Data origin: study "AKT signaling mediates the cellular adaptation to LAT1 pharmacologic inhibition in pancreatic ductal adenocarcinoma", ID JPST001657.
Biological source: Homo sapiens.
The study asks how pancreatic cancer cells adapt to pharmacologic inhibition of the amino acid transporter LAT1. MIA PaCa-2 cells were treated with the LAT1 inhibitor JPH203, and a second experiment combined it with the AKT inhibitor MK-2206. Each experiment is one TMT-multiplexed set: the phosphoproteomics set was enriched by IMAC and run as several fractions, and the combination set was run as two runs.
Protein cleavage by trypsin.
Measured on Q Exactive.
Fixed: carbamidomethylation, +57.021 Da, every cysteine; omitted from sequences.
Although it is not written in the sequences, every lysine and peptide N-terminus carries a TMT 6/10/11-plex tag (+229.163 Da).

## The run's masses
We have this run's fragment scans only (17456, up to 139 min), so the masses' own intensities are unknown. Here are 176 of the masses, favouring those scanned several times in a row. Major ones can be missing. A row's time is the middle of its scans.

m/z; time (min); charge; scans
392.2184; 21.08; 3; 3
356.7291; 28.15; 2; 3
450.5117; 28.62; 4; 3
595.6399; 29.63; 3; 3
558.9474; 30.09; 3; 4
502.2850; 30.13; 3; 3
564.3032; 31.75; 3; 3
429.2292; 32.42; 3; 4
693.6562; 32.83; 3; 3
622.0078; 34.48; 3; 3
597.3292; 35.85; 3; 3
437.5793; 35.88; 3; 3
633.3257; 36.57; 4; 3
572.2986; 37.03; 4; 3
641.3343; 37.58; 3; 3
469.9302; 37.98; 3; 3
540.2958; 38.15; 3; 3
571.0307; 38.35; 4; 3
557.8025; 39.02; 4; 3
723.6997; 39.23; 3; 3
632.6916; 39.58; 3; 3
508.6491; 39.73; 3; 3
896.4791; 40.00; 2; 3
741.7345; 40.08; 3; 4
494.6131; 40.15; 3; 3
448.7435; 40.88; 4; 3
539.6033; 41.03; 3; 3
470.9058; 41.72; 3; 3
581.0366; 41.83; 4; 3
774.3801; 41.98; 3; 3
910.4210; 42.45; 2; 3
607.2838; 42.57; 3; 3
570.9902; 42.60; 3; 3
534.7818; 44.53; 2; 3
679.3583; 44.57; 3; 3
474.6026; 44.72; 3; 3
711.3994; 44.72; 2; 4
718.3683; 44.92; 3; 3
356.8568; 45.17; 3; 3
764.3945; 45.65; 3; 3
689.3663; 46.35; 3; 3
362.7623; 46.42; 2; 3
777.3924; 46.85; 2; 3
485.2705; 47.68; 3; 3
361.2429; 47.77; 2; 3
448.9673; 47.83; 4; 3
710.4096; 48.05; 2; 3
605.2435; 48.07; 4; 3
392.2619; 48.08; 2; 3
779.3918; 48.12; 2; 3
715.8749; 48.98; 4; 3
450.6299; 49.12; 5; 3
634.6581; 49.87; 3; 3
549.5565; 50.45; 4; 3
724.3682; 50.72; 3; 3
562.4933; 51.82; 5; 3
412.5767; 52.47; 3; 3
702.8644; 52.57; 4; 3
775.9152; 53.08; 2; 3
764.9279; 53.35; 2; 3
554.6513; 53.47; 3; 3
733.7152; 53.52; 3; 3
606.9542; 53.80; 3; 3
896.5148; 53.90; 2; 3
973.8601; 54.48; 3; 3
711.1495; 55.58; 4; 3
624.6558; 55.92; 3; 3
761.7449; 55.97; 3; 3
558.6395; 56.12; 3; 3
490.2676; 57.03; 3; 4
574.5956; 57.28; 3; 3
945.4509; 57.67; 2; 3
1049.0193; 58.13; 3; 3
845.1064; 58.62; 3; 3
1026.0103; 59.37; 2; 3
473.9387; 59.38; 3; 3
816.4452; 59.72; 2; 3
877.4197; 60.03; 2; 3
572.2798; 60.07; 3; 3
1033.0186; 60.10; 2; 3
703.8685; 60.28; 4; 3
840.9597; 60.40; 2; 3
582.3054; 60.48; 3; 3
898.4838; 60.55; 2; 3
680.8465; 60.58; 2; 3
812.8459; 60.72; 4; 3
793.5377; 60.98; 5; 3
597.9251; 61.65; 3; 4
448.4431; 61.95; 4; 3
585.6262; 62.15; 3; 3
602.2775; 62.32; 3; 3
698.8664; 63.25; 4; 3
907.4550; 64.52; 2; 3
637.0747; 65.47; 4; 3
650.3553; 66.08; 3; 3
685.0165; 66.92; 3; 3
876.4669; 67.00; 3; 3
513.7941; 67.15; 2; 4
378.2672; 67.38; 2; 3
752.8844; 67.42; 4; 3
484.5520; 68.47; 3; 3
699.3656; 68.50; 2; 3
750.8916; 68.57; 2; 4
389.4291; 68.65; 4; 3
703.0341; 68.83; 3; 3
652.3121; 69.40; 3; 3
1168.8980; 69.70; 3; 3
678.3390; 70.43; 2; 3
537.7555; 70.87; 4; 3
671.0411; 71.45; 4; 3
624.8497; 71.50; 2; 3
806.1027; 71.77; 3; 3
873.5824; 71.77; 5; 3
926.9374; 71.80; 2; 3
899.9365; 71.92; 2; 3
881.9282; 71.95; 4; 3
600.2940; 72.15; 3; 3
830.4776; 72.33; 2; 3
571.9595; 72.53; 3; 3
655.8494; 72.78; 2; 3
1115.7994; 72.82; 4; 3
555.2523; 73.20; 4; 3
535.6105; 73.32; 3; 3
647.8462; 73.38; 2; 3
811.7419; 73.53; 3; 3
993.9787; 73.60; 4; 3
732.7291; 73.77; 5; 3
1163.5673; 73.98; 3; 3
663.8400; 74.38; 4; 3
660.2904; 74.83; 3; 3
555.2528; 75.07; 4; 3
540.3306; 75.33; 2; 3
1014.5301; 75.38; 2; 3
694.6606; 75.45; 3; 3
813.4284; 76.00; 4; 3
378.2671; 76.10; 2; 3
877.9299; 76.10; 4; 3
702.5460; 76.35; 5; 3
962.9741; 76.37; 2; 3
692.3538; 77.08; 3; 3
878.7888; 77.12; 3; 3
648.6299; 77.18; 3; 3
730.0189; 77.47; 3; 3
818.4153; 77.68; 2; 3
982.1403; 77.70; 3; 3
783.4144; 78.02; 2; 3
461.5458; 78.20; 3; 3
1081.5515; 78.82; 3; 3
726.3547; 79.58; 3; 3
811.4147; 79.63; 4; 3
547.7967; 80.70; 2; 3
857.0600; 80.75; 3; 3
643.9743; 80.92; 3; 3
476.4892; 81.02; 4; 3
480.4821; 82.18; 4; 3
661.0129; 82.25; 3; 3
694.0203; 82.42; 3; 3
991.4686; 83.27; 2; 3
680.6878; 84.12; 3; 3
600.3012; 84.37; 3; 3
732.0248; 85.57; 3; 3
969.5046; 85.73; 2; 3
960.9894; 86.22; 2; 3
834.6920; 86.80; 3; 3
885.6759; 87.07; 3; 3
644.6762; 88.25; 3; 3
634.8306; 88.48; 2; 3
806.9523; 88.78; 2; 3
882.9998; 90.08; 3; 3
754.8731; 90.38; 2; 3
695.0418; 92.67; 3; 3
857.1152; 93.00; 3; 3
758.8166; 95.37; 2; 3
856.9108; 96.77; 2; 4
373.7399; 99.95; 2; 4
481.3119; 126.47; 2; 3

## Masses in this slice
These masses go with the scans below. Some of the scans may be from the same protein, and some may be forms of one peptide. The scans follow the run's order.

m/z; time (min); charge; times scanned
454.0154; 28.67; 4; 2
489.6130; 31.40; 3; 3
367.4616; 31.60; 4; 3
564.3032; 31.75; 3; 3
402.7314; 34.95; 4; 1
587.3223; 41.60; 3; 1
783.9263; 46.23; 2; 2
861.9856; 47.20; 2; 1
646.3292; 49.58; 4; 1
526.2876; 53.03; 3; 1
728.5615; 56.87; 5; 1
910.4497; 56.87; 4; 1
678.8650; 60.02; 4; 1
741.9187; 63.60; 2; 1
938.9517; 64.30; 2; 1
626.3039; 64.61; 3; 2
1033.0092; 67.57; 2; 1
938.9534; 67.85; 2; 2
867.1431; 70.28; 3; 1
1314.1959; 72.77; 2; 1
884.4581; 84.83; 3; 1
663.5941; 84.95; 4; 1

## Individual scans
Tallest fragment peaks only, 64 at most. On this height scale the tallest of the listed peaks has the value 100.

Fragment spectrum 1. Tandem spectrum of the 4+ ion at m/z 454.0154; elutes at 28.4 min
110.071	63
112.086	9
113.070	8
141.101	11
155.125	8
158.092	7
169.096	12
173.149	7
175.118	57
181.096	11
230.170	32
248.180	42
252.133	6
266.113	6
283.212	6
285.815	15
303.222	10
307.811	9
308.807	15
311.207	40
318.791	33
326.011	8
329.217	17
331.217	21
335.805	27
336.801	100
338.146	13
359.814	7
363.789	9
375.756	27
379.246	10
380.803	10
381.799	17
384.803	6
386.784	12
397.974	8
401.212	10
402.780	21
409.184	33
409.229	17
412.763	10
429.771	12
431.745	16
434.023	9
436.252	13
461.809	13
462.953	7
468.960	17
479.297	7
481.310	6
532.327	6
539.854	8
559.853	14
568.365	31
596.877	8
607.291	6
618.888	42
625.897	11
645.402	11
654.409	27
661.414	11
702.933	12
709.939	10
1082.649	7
Putative peptide: unknown

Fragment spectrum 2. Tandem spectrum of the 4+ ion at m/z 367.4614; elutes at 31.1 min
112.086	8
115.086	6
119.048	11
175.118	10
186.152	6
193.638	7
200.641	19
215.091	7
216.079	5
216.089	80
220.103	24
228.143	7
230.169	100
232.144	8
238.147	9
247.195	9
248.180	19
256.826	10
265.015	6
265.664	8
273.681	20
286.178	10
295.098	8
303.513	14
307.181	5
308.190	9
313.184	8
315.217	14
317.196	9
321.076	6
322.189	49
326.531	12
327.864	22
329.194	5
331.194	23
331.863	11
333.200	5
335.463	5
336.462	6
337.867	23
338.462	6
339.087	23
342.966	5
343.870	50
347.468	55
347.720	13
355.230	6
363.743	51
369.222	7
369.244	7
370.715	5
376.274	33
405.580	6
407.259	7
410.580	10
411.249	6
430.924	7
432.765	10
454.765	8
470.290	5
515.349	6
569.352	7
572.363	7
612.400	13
Putative peptide: RTSS(+79.97)PPRK
Reliability: 55%
Alternative assignments: RTS(+79.97)SPPRK - 40%
Ion assignments (top candidate):
  112.086 imm R-NH3
  193.638 b1 2+
  230.169 intact tag
  315.217 y3 2+
  322.189 b4-H3PO4 2+
  342.966 precursor-H3PO4 4+
  355.230 y4-NH3 2+
  363.743 y4 2+
  370.715 b5-H3PO4 2+
  376.274 y1
  470.290 b2-NH3
  515.349 y2-NH3
  612.400 y3-NH3

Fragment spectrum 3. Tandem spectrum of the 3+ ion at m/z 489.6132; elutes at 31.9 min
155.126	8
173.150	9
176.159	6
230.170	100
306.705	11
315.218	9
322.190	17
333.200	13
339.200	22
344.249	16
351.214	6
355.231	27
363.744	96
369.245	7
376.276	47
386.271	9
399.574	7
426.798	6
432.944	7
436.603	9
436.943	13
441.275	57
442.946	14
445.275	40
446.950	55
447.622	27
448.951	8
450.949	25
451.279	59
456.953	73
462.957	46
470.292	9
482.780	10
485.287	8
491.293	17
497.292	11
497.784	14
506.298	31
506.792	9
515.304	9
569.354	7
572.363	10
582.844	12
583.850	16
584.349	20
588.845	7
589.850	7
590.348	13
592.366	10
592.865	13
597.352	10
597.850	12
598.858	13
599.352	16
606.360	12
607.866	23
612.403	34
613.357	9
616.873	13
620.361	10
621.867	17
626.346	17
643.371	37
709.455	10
Putative peptide: RTSS(+79.97)PPRK
Reliability: 75%
Alternative assignments: RTS(+79.97)SPPRK - 20%
Ion assignments (top candidate):
  230.170 intact tag
  306.705 y3-NH3 2+
  315.218 y3 2+
  322.190 b4-H3PO4 2+
  351.214 int(PPR)
  355.231 y4-NH3 2+
  363.744 y4 2+
  376.276 y1
  386.271 b1
  456.953 precursor-H3PO4 3+
  470.292 b2-NH3
  497.292 b7-H3PO4 2+
  612.403 y3-NH3
  643.371 b4-H3PO4
  709.455 y4-NH3

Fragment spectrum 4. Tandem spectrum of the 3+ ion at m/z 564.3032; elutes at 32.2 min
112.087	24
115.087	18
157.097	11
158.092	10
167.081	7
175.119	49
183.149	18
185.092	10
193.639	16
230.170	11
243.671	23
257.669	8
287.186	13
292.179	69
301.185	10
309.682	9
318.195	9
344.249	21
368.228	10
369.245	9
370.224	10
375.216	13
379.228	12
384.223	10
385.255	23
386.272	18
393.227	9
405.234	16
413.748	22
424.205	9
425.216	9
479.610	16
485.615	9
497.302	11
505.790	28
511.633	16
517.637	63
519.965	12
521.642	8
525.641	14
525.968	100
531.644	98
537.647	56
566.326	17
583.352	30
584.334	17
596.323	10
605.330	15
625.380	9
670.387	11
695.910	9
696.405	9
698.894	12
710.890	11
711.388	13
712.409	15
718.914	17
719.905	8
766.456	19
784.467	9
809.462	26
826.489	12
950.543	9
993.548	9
Putative peptide: RQS(+79.97)PSPSTRPIR
Reliability: 95%
Ion assignments:
  112.087 imm R-NH3
  157.097 int(PS-CO)
  158.092 y1-NH3
  167.081 int(PS-H2O)
  175.119 y1
  185.092 int(PS)
  193.639 b1 2+
  230.170 intact tag
  257.669 b2 2+
  292.179 b3-H3PO4 2+
  368.228 y3-NH3
  384.223 b5-H3PO4 2+
  385.255 y3
  386.272 b1
  405.234 y7-NH3 2+
  413.748 y7 2+
  424.205 b5-H2O 2+
  497.302 b2-NH3
  505.790 y9 2+
  531.644 precursor-H3PO4 3+
  583.352 b3-H3PO4
  625.380 y5-NH3
  712.409 y6-NH3
  809.462 y7-NH3
  826.489 y7
  993.548 y9-NH3

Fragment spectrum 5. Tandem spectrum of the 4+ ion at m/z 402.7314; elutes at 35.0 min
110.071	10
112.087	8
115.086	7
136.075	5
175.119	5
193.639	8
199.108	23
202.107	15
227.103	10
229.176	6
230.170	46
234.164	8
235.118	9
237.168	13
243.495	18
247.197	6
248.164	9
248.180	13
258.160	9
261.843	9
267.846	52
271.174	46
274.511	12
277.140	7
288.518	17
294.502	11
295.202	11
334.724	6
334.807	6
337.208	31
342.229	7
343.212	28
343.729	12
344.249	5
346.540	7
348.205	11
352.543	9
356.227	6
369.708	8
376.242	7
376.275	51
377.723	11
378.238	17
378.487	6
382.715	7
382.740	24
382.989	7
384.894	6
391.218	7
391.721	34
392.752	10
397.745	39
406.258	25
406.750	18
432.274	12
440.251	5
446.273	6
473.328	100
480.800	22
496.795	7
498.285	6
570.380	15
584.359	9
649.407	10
Putative peptide: RVSRT(+79.97)PEPK
Reliability: 80%
Alternative assignments: RVS(+79.97)RTPEPK - 20%
Ion assignments (top candidate):
  112.087 imm R-NH3
  193.639 b1 2+
  230.170 intact tag
  237.168 y2 2+
  243.495 b4 3+
  356.227 b4-NH3 2+
  376.275 y1
  378.238 precursor-H3PO4 4+
  378.487 precursor-H3PO4 4+ isotope
  406.258 b5-H3PO4 2+
  473.328 y2
  584.359 y3-H2O

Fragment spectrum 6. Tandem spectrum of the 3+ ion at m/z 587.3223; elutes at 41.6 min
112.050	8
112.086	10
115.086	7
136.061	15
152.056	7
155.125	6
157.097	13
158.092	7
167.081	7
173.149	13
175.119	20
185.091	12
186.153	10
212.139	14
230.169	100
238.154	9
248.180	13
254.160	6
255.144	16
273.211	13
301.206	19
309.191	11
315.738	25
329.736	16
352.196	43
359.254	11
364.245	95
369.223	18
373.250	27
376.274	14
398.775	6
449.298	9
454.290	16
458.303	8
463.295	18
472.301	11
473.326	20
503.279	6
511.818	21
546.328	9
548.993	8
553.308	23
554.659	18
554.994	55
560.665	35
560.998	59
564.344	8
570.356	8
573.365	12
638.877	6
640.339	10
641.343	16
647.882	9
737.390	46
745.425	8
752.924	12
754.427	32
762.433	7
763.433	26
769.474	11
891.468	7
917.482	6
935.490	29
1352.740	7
Putative peptide: AKS(+79.97)PTPSPSPPR
Reliability: 95%
Ion assignments:
  112.086 imm R-NH3
  158.092 y1-NH3
  175.119 y1
  230.169 intact tag
  254.160 y2-H2O
  255.144 y2-NH3
  273.211 a1
  301.206 b1
  329.736 b2 2+
  352.196 y3-NH3
  364.245 b3-H3PO4 2+
  369.223 y3
  463.295 b5-H3PO4 2+
  503.279 b5-H2O 2+
  511.818 b6-H3PO4 2+
  553.308 y5
  554.659 precursor-H3PO4 3+
  640.339 y6
  737.390 y7
  917.482 y9-H2O
  935.490 y9

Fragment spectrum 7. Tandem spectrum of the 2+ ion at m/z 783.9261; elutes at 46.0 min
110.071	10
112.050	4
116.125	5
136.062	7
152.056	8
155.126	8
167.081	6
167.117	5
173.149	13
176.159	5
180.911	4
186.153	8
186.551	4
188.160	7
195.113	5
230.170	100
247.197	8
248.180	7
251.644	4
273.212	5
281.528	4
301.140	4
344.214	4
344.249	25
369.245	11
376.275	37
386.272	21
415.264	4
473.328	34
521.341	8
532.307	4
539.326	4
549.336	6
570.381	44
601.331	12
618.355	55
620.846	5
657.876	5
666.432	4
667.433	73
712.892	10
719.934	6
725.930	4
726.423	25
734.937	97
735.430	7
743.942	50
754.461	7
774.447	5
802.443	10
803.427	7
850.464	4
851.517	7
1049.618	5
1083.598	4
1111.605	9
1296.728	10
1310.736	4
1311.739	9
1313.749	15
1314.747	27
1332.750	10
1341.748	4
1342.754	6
Putative peptide: RYS(+79.97)PSPPPK
Reliability: 99%
Ion assignments:
  167.117 int(PP-CO)
  195.113 int(PP)
  230.170 intact tag
  376.275 y1
  386.272 b1
  473.328 y2
  521.341 a2
  532.307 b2-NH3
  549.336 b2
  570.381 y3
  618.355 b3-H3PO4
  667.433 y4
  734.937 precursor-H3PO4 2+
  754.461 y5
  802.443 b5-H3PO4
  851.517 y6
  1083.598 y8-H3PO4

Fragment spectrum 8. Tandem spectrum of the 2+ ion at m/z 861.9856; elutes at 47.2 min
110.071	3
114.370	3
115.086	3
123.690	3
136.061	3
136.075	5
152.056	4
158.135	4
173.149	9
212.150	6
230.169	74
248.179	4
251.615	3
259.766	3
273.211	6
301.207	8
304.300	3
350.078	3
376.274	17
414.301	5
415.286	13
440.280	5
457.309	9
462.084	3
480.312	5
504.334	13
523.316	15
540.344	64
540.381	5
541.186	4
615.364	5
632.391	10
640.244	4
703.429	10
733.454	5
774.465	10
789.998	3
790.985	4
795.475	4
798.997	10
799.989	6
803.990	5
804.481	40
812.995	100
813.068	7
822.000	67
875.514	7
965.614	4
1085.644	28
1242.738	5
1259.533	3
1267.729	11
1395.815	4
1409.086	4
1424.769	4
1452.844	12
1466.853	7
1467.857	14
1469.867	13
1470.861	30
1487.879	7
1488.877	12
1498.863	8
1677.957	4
Putative peptide: ART(+79.97)PLTAAQQK
Reliability: 99%
Ion assignments:
  230.169 intact tag
  273.211 a1
  301.207 b1
  376.274 y1
  440.280 b2-NH3
  457.309 b2
  504.334 y2
  540.344 b3-H3PO4
  615.364 y3-NH3
  632.391 y3
  703.429 y4
  774.465 y5
  812.995 precursor-H3PO4 2+
  875.514 y6
  1085.644 y8

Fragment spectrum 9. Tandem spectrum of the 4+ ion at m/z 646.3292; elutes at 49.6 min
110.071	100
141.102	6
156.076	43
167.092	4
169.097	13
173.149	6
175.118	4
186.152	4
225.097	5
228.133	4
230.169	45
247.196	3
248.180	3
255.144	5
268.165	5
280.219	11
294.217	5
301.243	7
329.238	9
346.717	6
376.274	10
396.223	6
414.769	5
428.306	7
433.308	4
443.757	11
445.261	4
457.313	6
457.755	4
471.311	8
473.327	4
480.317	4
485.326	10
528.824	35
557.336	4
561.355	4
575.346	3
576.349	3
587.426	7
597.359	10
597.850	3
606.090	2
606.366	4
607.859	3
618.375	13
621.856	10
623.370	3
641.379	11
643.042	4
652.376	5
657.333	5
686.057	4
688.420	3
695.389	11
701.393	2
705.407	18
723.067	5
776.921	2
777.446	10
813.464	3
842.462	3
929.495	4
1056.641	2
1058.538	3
Putative peptide: VVGSS(+79.97)PGHPAVQVESHSGGQK
Reliability: 70%
Alternative assignments: VVGS(+79.97)SPGHPAVQVESHSGGQK - 15%
Ion assignments (top candidate):
  110.071 imm H
  230.169 intact tag
  268.165 int(PAV)
  301.243 a1
  329.238 b1
  376.274 y1
  396.223 int(PAVQ)
  428.306 b2
  485.326 b3
  561.355 y3
  618.375 y4
  641.379 b5-H3PO4
  705.407 y5
  776.921 y13 2+
  842.462 y6
  929.495 y7
  1058.538 y8

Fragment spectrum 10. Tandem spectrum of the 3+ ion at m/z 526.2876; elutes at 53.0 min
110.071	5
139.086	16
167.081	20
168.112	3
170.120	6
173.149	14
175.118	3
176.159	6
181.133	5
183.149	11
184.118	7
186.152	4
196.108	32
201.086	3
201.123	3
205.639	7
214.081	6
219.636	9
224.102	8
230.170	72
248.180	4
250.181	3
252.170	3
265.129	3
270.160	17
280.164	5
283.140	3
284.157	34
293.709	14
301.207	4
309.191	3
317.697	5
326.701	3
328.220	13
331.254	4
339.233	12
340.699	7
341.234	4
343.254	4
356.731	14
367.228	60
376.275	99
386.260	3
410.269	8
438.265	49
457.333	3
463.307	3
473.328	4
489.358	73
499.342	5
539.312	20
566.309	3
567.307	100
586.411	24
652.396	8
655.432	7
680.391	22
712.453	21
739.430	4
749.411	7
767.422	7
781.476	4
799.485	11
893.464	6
Putative peptide: HAELSGS(+79.97)PLK
Reliability: 99%
Ion assignments:
  110.071 imm H
  184.118 b1 2+
  201.086 int(AE)
  201.123 int(LS)
  219.636 b2 2+
  230.170 intact tag
  284.157 b3 2+
  293.709 y3 2+
  328.220 y4-H3PO4 2+
  339.233 a1
  340.699 b4 2+
  356.731 y5-H3PO4 2+
  367.228 b1
  376.275 y1
  410.269 a2
  438.265 b2
  489.358 y2
  539.312 a3
  567.307 b3
  586.411 y3
  652.396 a4
  655.432 y4-H3PO4
  680.391 b4
  712.453 y5-H3PO4
  739.430 a5
  749.411 b5-H2O
  767.422 b5
  799.485 y6-H3PO4
  893.464 b7-H3PO4

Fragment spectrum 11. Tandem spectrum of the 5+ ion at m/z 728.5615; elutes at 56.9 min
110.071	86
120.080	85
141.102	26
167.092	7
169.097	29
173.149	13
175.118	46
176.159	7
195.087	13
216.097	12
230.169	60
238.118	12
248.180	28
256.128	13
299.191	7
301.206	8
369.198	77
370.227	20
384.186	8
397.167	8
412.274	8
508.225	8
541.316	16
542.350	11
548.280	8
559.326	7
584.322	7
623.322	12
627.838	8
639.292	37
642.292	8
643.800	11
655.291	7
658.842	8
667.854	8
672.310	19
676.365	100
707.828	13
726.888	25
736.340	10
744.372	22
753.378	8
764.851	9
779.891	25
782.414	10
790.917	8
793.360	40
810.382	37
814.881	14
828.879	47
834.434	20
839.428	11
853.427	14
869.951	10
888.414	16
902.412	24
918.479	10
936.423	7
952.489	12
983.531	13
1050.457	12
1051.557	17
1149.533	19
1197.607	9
Putative peptide: S(+79.97)LEPAENVHGAGGGAFPASQTPSKPASADGHR
Reliability: 99%
Ion assignments:
  110.071 imm H
  120.080 imm F
  141.102 int(PA-CO)
  167.092 int(HG-CO)
  169.097 int(PA)
  175.118 y1
  195.087 int(HG)
  216.097 int(SQ)
  230.169 intact tag
  238.118 int(PAS-H2O)
  256.128 int(PAS)
  369.198 y3
  384.186 int(PASQ)
  397.167 b1
  412.274 b2-H3PO4
  541.316 b3-H3PO4
  542.350 int(PSK)
  584.322 y9 2+
  623.322 b10-H3PO4 2+
  627.838 y10 2+
  639.292 b3
  642.292 y6
  643.800 b9 2+
  658.842 b11-H3PO4 2+
  667.854 y11-NH3 2+
  672.310 b10 2+
  676.365 y11 2+
  707.828 b11 2+
  726.888 y12 2+
  736.340 b4
  744.372 b14-H3PO4 2+
  764.851 b13 2+
  779.891 b15-H3PO4 2+
  790.917 y13 2+
  793.360 b14 2+
  810.382 y8
  828.879 b15 2+
  834.434 y14 2+
  853.427 b16-H3PO4 2+
  869.951 y15 2+
  902.412 b16 2+
  918.479 y16 2+
  936.423 b6
  952.489 b7-H3PO4
  1050.457 b7
  1051.557 b8-H3PO4
  1149.533 b8

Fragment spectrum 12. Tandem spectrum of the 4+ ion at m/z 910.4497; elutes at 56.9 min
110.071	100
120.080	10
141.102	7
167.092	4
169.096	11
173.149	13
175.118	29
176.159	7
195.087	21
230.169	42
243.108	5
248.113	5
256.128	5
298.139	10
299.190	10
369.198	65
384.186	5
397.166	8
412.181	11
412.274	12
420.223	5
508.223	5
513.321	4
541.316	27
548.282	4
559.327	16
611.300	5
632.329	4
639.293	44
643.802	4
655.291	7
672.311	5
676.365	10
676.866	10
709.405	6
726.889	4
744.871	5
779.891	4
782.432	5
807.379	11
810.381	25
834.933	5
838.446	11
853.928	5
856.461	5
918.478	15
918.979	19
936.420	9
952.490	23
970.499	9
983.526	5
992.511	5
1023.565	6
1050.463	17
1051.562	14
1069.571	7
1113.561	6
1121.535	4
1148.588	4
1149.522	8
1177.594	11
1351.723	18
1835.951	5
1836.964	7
The same neutral mass as scan 11, in a different charge state and at about the same time. Recurring here: that scan's b9 2+, b10 2+, y1, y3, y8, y11 2+, y12 2+ and y16 2+.
Putative peptide: S(+79.97)LEPAENVHGAGGGAFPASQTPSKPASADGHR
Reliability: 99%
Ion assignments:
  110.071 imm H
  120.080 imm F
  141.102 int(PA-CO)
  167.092 int(HG-CO)
  169.096 int(PA)
  175.118 y1
  195.087 int(HG)
  230.169 intact tag
  243.108 int(GAGG)
  256.128 int(PAS)
  298.139 int(EPA)
  369.198 y3
  384.186 int(PASQ)
  397.166 b1
  412.181 int(PAEN)
  412.274 b2-H3PO4
  541.316 b3-H3PO4
  611.300 a3
  639.293 b3
  643.802 b9 2+
  672.311 b10 2+
  676.365 y11 2+
  676.866 y11 2+ isotope
  709.405 b5-H3PO4
  726.889 y12 2+
  779.891 b15-H3PO4 2+
  807.379 b5
  810.381 y8
  838.446 b6-H3PO4
  918.478 y16 2+
  918.979 y16 2+ isotope
  936.420 b6
  952.490 b7-H3PO4
  1050.463 b7
  1051.562 b8-H3PO4
  1148.588 y22 2+
  1351.723 y11
  1835.951 y16
  1836.964 y16 isotope

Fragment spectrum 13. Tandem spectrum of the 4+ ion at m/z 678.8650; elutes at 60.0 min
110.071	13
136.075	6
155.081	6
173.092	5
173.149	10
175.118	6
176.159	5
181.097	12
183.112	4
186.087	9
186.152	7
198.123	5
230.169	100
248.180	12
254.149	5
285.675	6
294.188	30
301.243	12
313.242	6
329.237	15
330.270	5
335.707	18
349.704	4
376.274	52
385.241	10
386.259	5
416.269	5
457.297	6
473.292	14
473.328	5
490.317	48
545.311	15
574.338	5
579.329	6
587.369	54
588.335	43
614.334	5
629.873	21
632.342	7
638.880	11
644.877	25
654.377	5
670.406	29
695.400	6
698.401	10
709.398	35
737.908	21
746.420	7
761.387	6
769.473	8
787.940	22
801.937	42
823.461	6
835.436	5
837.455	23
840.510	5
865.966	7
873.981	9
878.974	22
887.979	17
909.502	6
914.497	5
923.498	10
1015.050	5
Putative peptide: VSESEGKLEGQATAVT(+79.97)PNK
Reliability: 99%
Ion assignments:
  155.081 int(AT-H2O)
  173.092 int(AT)
  186.087 int(GQ)
  230.169 intact tag
  285.675 y3-NH3 2+
  294.188 y3 2+
  301.243 a1
  329.237 b1
  335.707 y4-H3PO4 2+
  376.274 y1
  385.241 y5-H3PO4 2+
  416.269 b2
  473.292 y2-NH3
  490.317 y2
  545.311 b3
  579.329 b7-H2O 2+
  587.369 y3
  588.335 b7 2+
  614.334 b4-H2O
  632.342 b4
  644.877 b8 2+
  670.406 y4-H3PO4
  709.398 b9 2+
  737.908 b10 2+
  761.387 b5
  769.473 y5-H3PO4
  801.937 b11 2+
  837.455 b12 2+
  840.510 y6-H3PO4
  878.974 b13-H2O 2+
  887.979 b13 2+
  914.497 b14-H2O 2+
  923.498 b14 2+

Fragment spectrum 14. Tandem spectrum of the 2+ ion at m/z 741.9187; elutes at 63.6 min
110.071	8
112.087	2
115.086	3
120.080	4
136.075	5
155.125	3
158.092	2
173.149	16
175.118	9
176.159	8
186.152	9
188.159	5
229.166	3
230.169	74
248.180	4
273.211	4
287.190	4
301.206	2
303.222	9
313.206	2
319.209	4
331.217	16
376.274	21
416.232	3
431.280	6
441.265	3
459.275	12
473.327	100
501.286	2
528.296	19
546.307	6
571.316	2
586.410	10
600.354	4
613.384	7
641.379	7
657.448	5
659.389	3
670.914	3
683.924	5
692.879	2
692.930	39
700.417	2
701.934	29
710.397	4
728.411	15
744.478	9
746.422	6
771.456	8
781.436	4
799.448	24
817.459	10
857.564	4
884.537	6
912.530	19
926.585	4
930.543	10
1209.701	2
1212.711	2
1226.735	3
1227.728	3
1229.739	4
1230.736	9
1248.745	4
Putative peptide: TQS(+79.97)LSALPK
Reliability: 80%
Alternative assignments: TQSLS(+79.97)ALPK - 20%
Ion assignments (top candidate):
  230.169 intact tag
  303.222 a1
  331.217 b1
  376.274 y1
  431.280 a2
  441.265 b2-H2O
  459.275 b2
  473.327 y2
  528.296 b3-H3PO4
  586.410 y3
  641.379 b4-H3PO4
  657.448 y4
  692.930 precursor-H3PO4 2+
  728.411 b5-H3PO4
  744.478 y5
  799.448 b6-H3PO4
  857.564 y6
  912.530 b7-H3PO4
  926.585 y7-H3PO4

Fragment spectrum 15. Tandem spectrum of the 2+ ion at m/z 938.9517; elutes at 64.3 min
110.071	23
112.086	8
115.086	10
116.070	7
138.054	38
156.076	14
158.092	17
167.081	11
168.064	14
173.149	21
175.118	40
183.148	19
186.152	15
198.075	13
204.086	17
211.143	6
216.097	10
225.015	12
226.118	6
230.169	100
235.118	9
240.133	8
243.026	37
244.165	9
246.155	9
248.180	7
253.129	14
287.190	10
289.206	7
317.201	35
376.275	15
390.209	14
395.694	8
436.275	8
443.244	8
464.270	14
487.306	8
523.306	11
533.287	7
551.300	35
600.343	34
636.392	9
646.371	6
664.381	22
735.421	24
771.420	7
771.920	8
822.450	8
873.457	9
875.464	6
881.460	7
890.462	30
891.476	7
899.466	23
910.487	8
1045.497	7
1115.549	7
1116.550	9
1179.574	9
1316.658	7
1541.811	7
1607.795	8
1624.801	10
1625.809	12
Putative peptide: SFSLASSSNS(+79.97)PISQR
Reliability: 60%
Alternative assignments: SFSLASS(+79.97)SNSPISQR - 30%; SFSLASSS(+79.97)NSPISQR - 10%
Ion assignments (top candidate):
  112.086 imm R-NH3
  158.092 y1-NH3
  175.118 y1
  230.169 intact tag
  289.206 a1
  317.201 b1
  390.209 y3
  436.275 a2
  464.270 b2
  523.306 a3
  533.287 b3-H2O
  551.300 b3
  600.343 y5
  636.392 a4
  646.371 b4-H2O
  664.381 b4
  735.421 b5
  822.450 b6
  891.476 b7-H2O
  1115.549 y11-H3PO4
  1179.574 b10-H3PO4

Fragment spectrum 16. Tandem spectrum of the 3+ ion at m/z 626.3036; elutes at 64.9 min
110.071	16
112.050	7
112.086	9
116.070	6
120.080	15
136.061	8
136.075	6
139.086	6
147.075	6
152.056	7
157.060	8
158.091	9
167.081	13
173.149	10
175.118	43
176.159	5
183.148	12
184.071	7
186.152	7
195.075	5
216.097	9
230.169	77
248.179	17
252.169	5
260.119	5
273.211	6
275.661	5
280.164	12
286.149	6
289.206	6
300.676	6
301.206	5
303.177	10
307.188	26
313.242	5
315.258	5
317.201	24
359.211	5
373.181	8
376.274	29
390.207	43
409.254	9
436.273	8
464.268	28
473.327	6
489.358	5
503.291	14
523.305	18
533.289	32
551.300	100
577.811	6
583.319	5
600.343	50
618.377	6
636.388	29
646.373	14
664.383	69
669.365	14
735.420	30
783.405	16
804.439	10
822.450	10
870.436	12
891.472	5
Putative peptide: SFSLASSSNS(+79.97)PISQR
Reliability: 99%
Ion assignments:
  112.086 imm R-NH3
  120.080 imm F
  158.091 y1-NH3
  175.118 y1
  216.097 int(SQ)
  230.169 intact tag
  286.149 y2-NH3
  289.206 a1
  300.676 y5 2+
  303.177 y2
  317.201 b1
  373.181 y3-NH3
  390.207 y3
  436.273 a2
  464.268 b2
  503.291 y4
  523.305 a3
  533.289 b3-H2O
  551.300 b3
  583.319 y5-NH3
  600.343 y5
  636.388 a4
  646.373 b4-H2O
  664.383 b4
  669.365 y6-H3PO4
  735.420 b5
  783.405 y7-H3PO4
  804.439 b6-H2O
  822.450 b6
  870.436 y8-H3PO4
  891.472 b7-H2O

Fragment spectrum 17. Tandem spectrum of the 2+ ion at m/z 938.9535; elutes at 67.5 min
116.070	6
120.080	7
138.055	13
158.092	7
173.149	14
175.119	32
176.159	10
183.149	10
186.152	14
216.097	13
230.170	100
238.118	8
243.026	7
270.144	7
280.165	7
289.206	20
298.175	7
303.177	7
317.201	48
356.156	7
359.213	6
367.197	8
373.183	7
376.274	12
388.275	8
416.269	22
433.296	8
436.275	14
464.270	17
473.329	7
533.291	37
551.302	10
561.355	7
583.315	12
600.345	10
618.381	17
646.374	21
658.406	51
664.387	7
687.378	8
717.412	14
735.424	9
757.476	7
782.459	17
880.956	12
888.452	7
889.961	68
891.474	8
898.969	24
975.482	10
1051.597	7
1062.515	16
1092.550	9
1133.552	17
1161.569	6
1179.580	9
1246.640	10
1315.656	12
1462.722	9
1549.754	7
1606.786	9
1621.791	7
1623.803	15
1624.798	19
Same neutral mass as scan 16, in a different charge state, but 3 min later. A modification may sit on another residue here, which would move the fragments between the two sites. The peaks in common include scan 16's b1, b2, y1, y2 and y5.
Putative peptide: SFS(+79.97)LASSSNSPISQR
Reliability: 98%
Ion assignments:
  120.080 imm F
  158.092 y1-NH3
  175.119 y1
  216.097 int(SQ)
  230.170 intact tag
  280.165 int(SPI-H2O)
  289.206 a1
  298.175 int(SPI)
  303.177 y2
  317.201 b1
  373.183 y3-NH3
  436.275 a2
  464.270 b2
  533.291 b3-H3PO4
  583.315 y5-NH3
  600.345 y5
  646.374 b4-H3PO4
  687.378 y6
  717.412 b5-H3PO4
  888.452 y8
  889.961 precursor-H3PO4 2+
  891.474 b7-H3PO4
  975.482 y9
  1062.515 y10
  1092.550 b9-H3PO4
  1133.552 y11
  1179.580 b10-H3PO4
  1246.640 y12
  1315.656 y13-H3PO4
  1462.722 y14-H3PO4

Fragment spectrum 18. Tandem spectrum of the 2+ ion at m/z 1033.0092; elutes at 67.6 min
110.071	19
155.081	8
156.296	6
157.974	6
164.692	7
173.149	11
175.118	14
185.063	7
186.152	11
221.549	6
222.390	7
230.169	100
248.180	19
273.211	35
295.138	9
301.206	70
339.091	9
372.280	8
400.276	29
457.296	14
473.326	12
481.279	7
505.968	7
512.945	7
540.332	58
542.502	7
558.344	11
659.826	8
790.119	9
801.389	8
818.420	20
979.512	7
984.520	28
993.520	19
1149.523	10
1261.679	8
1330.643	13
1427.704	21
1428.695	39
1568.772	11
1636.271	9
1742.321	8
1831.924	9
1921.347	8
Putative peptide: AVGT(+79.97)PGGGGGGAVPGISAMSR
Reliability: 90%
Ion assignments:
  155.081 int(PG)
  175.118 y1
  230.169 intact tag
  273.211 a1
  301.206 b1
  372.280 a2
  400.276 b2
  457.296 b3
  540.332 b4-H3PO4
  801.389 y8-NH3
  818.420 y8
  979.512 b11-H3PO4
  1330.643 y16
  1427.704 y17

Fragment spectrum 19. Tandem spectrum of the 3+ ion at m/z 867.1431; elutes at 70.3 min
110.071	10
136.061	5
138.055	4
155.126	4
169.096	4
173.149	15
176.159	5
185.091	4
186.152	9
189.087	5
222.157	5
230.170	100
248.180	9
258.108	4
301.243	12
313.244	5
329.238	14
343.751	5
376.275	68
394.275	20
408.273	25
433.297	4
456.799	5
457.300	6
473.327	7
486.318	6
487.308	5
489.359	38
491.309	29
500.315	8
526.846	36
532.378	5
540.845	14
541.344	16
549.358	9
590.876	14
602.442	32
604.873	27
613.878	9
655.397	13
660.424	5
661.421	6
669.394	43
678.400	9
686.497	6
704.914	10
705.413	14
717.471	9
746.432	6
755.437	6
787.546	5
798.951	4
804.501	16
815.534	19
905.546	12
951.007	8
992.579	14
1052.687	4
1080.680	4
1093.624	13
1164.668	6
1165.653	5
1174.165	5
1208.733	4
Putative peptide: VKEPS(+79.97)VQEATSTSDILK
Reliability: 99%
Ion assignments:
  189.087 int(TS)
  230.170 intact tag
  258.108 int(QE)
  301.243 a1
  329.238 b1
  343.751 b2 2+
  376.275 y1
  408.273 b3 2+
  456.799 b4 2+
  457.300 b4 2+ isotope
  487.308 int(KE)
  489.359 y2
  491.309 b5-H3PO4 2+
  540.845 b6-H3PO4 2+
  541.344 b6-H3PO4 2+ isotope
  602.442 y3
  604.873 b7-H3PO4 2+
  669.394 b8-H3PO4 2+
  686.497 b2
  704.914 b9-H3PO4 2+
  705.413 b9-H3PO4 2+ isotope
  717.471 y4
  755.437 b10-H3PO4 2+
  787.546 a3
  798.951 b11-H3PO4 2+
  804.501 y5
  815.534 b3
  905.546 y6
  992.579 y7
  1080.680 b6-H3PO4
  1093.624 y8
  1164.668 y9
  1208.733 b7-H3PO4

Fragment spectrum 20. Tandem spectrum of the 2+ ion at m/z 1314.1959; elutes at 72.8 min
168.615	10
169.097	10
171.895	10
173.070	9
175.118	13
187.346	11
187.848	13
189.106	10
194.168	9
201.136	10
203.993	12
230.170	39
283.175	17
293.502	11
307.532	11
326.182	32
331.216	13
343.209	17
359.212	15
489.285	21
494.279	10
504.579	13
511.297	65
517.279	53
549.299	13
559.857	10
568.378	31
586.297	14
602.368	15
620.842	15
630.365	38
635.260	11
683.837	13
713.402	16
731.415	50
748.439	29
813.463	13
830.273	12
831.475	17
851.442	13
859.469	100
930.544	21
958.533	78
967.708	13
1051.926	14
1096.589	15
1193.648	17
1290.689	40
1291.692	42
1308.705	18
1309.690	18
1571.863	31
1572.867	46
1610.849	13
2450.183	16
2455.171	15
Putative peptide: EGTLTQVPLAPPPPGAPPS(+79.97)PAPAR
Reliability: 99%
Ion assignments:
  169.097 int(AP)
  175.118 y1
  230.170 intact tag
  326.182 y3-NH3
  331.216 a1
  343.209 y3
  359.212 b1
  489.285 a3
  511.297 y5
  517.279 b3
  602.368 a4
  630.365 b4
  713.402 b5-H2O
  731.415 b5
  831.475 a6
  859.469 b6
  930.544 a7
  958.533 b7
  1096.589 y12-H3PO4
  1193.648 y13-H3PO4
  1290.689 y14-H3PO4
  1291.692 y14-H3PO4 isotope
  1571.863 y17-H3PO4
  1572.867 y17-H3PO4 isotope

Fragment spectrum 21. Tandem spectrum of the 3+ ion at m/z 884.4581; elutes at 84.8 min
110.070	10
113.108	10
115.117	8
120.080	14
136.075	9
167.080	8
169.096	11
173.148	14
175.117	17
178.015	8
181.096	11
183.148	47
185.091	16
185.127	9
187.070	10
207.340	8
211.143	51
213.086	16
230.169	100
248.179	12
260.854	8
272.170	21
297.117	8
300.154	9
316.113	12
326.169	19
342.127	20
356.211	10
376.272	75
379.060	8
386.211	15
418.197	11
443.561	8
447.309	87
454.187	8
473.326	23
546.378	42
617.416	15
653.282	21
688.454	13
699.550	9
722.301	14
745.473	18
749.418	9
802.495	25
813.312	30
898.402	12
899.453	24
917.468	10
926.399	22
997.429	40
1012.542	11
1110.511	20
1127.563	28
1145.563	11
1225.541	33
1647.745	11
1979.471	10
Putative peptide: GS(+79.97)QACLAIDPLVGEEGGAAVAK
Reliability: 99%
Ion assignments:
  183.148 int(PL-CO)
  185.091 int(DP-CO)
  185.127 int(LA)
  187.070 int(GE)
  211.143 int(PL)
  213.086 int(DP)
  230.169 intact tag
  300.154 int(AID)
  316.113 int(GEE)
  326.169 int(IDP)
  356.211 b2-H3PO4
  376.272 y1
  447.309 y2
  454.187 b2
  546.378 y3
  617.416 y4
  653.282 b4
  688.454 y5
  745.473 y6
  802.495 y7
  813.312 b5
  898.402 a6
  899.453 b7-H3PO4
  926.399 b6
  997.429 b7
  1012.542 b8-H3PO4
  1110.511 b8
  1127.563 b9-H3PO4
  1225.541 b9

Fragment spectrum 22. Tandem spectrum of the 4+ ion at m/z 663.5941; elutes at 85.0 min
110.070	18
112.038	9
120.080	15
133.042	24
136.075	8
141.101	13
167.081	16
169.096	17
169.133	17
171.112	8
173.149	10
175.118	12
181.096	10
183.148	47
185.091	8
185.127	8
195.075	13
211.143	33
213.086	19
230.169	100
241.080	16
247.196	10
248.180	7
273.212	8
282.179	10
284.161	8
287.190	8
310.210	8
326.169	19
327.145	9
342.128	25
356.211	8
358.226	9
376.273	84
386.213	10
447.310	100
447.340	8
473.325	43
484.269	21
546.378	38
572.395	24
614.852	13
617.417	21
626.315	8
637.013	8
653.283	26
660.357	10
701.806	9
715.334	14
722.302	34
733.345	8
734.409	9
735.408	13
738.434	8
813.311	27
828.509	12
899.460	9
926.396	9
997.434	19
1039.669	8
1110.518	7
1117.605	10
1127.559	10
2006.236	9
The same neutral mass as scan 21, in a different charge state and at about the same time. Recurring here: scan 21's b5, b6, b7, b8, y1, y2, y3 and y4.
Putative peptide: GS(+79.97)QACLAIDPLVGEEGGAAVAK
Reliability: 99%
Ion assignments:
  133.042 imm C(cam)
  230.169 intact tag
  287.190 b1
  310.210 int(PLV)
  326.169 int(IDP)
  356.211 b2-H3PO4
  376.273 y1
  447.310 y2
  484.269 b3-H3PO4
  546.378 y3
  617.417 y4
  653.283 b4
  715.334 b5-H3PO4
  813.311 b5
  899.460 b7-H3PO4
  926.396 b6
  997.434 b7
  1110.518 b8
  1117.605 y10
  1127.559 b9-H3PO4

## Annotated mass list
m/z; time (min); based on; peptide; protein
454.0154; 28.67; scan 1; unlabelled; -
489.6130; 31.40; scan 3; RTSS(+79.97)PPRK (site uncertain); SRRM1
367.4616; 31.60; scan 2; RTSS(+79.97)PPRK (site uncertain); SRRM1
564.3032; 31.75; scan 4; RQS(+79.97)PSPSTRPIR; SRRM1
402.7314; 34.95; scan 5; RVSRT(+79.97)PEPK (site uncertain); SRRM1
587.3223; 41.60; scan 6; AKS(+79.97)PTPSPSPPR; SRRM1
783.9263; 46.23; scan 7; RYS(+79.97)PSPPPK; SRRM1
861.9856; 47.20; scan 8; ART(+79.97)PLTAAQQK; CIC
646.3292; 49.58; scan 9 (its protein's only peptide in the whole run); VVGSS(+79.97)PGHPAVQVESHSGGQK (site uncertain); BICRAL (rests on one peptide)
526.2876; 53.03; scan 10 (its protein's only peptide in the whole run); HAELSGS(+79.97)PLK; MTA3 (rests on one peptide)
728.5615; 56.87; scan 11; S(+79.97)LEPAENVHGAGGGAFPASQTPSKPASADGHR; SRC
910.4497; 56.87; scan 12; S(+79.97)LEPAENVHGAGGGAFPASQTPSKPASADGHR; SRC
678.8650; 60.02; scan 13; VSESEGKLEGQATAVT(+79.97)PNK; OSBPL11
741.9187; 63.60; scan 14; TQS(+79.97)LSALPK (site uncertain); CIC
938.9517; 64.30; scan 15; SFSLASSSNS(+79.97)PISQR (site uncertain); OSBPL11
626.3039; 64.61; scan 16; SFSLASSSNS(+79.97)PISQR; OSBPL11
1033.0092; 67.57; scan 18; AVGT(+79.97)PGGGGGGAVPGISAMSR; PRRC2A
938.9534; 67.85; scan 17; SFS(+79.97)LASSSNSPISQR; OSBPL11
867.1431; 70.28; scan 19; VKEPS(+79.97)VQEATSTSDILK; SRRM1
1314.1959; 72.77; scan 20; EGTLTQVPLAPPPPGAPPS(+79.97)PAPAR; PRRC2A
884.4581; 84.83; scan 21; GS(+79.97)QACLAIDPLVGEEGGAAVAK; IL17RA
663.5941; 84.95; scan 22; GS(+79.97)QACLAIDPLVGEEGGAAVAK; IL17RA

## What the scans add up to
- Scans 2, 3, 4, 5, 6, 7 and 19: 6 peptides of Serine/arginine repetitive matrix protein 1 (SRRM1, Q8IYB3). These scans cover residues 230-246, 377-384, 603-611, 711-731 and 789-800 of its 904 residues.
- Scans 8 and 14: 2 peptides of Protein capicua homolog (CIC, Q96RK0). These scans cover residues 470-480 and 1080-1088 of its 2517 residues.
- Scans 13, 15, 16 and 17: 2 peptides of Oxysterol-binding protein-related protein 11 (OSBPL11, Q9BXB4). These scans cover residues 12-30 and 172-186 of its 747 residues.
- Scans 18 and 20: 2 peptides of Protein PRRC2A (PRRC2A, P48634). These scans cover residues 1129-1152 and 1350-1370 of its 2157 residues.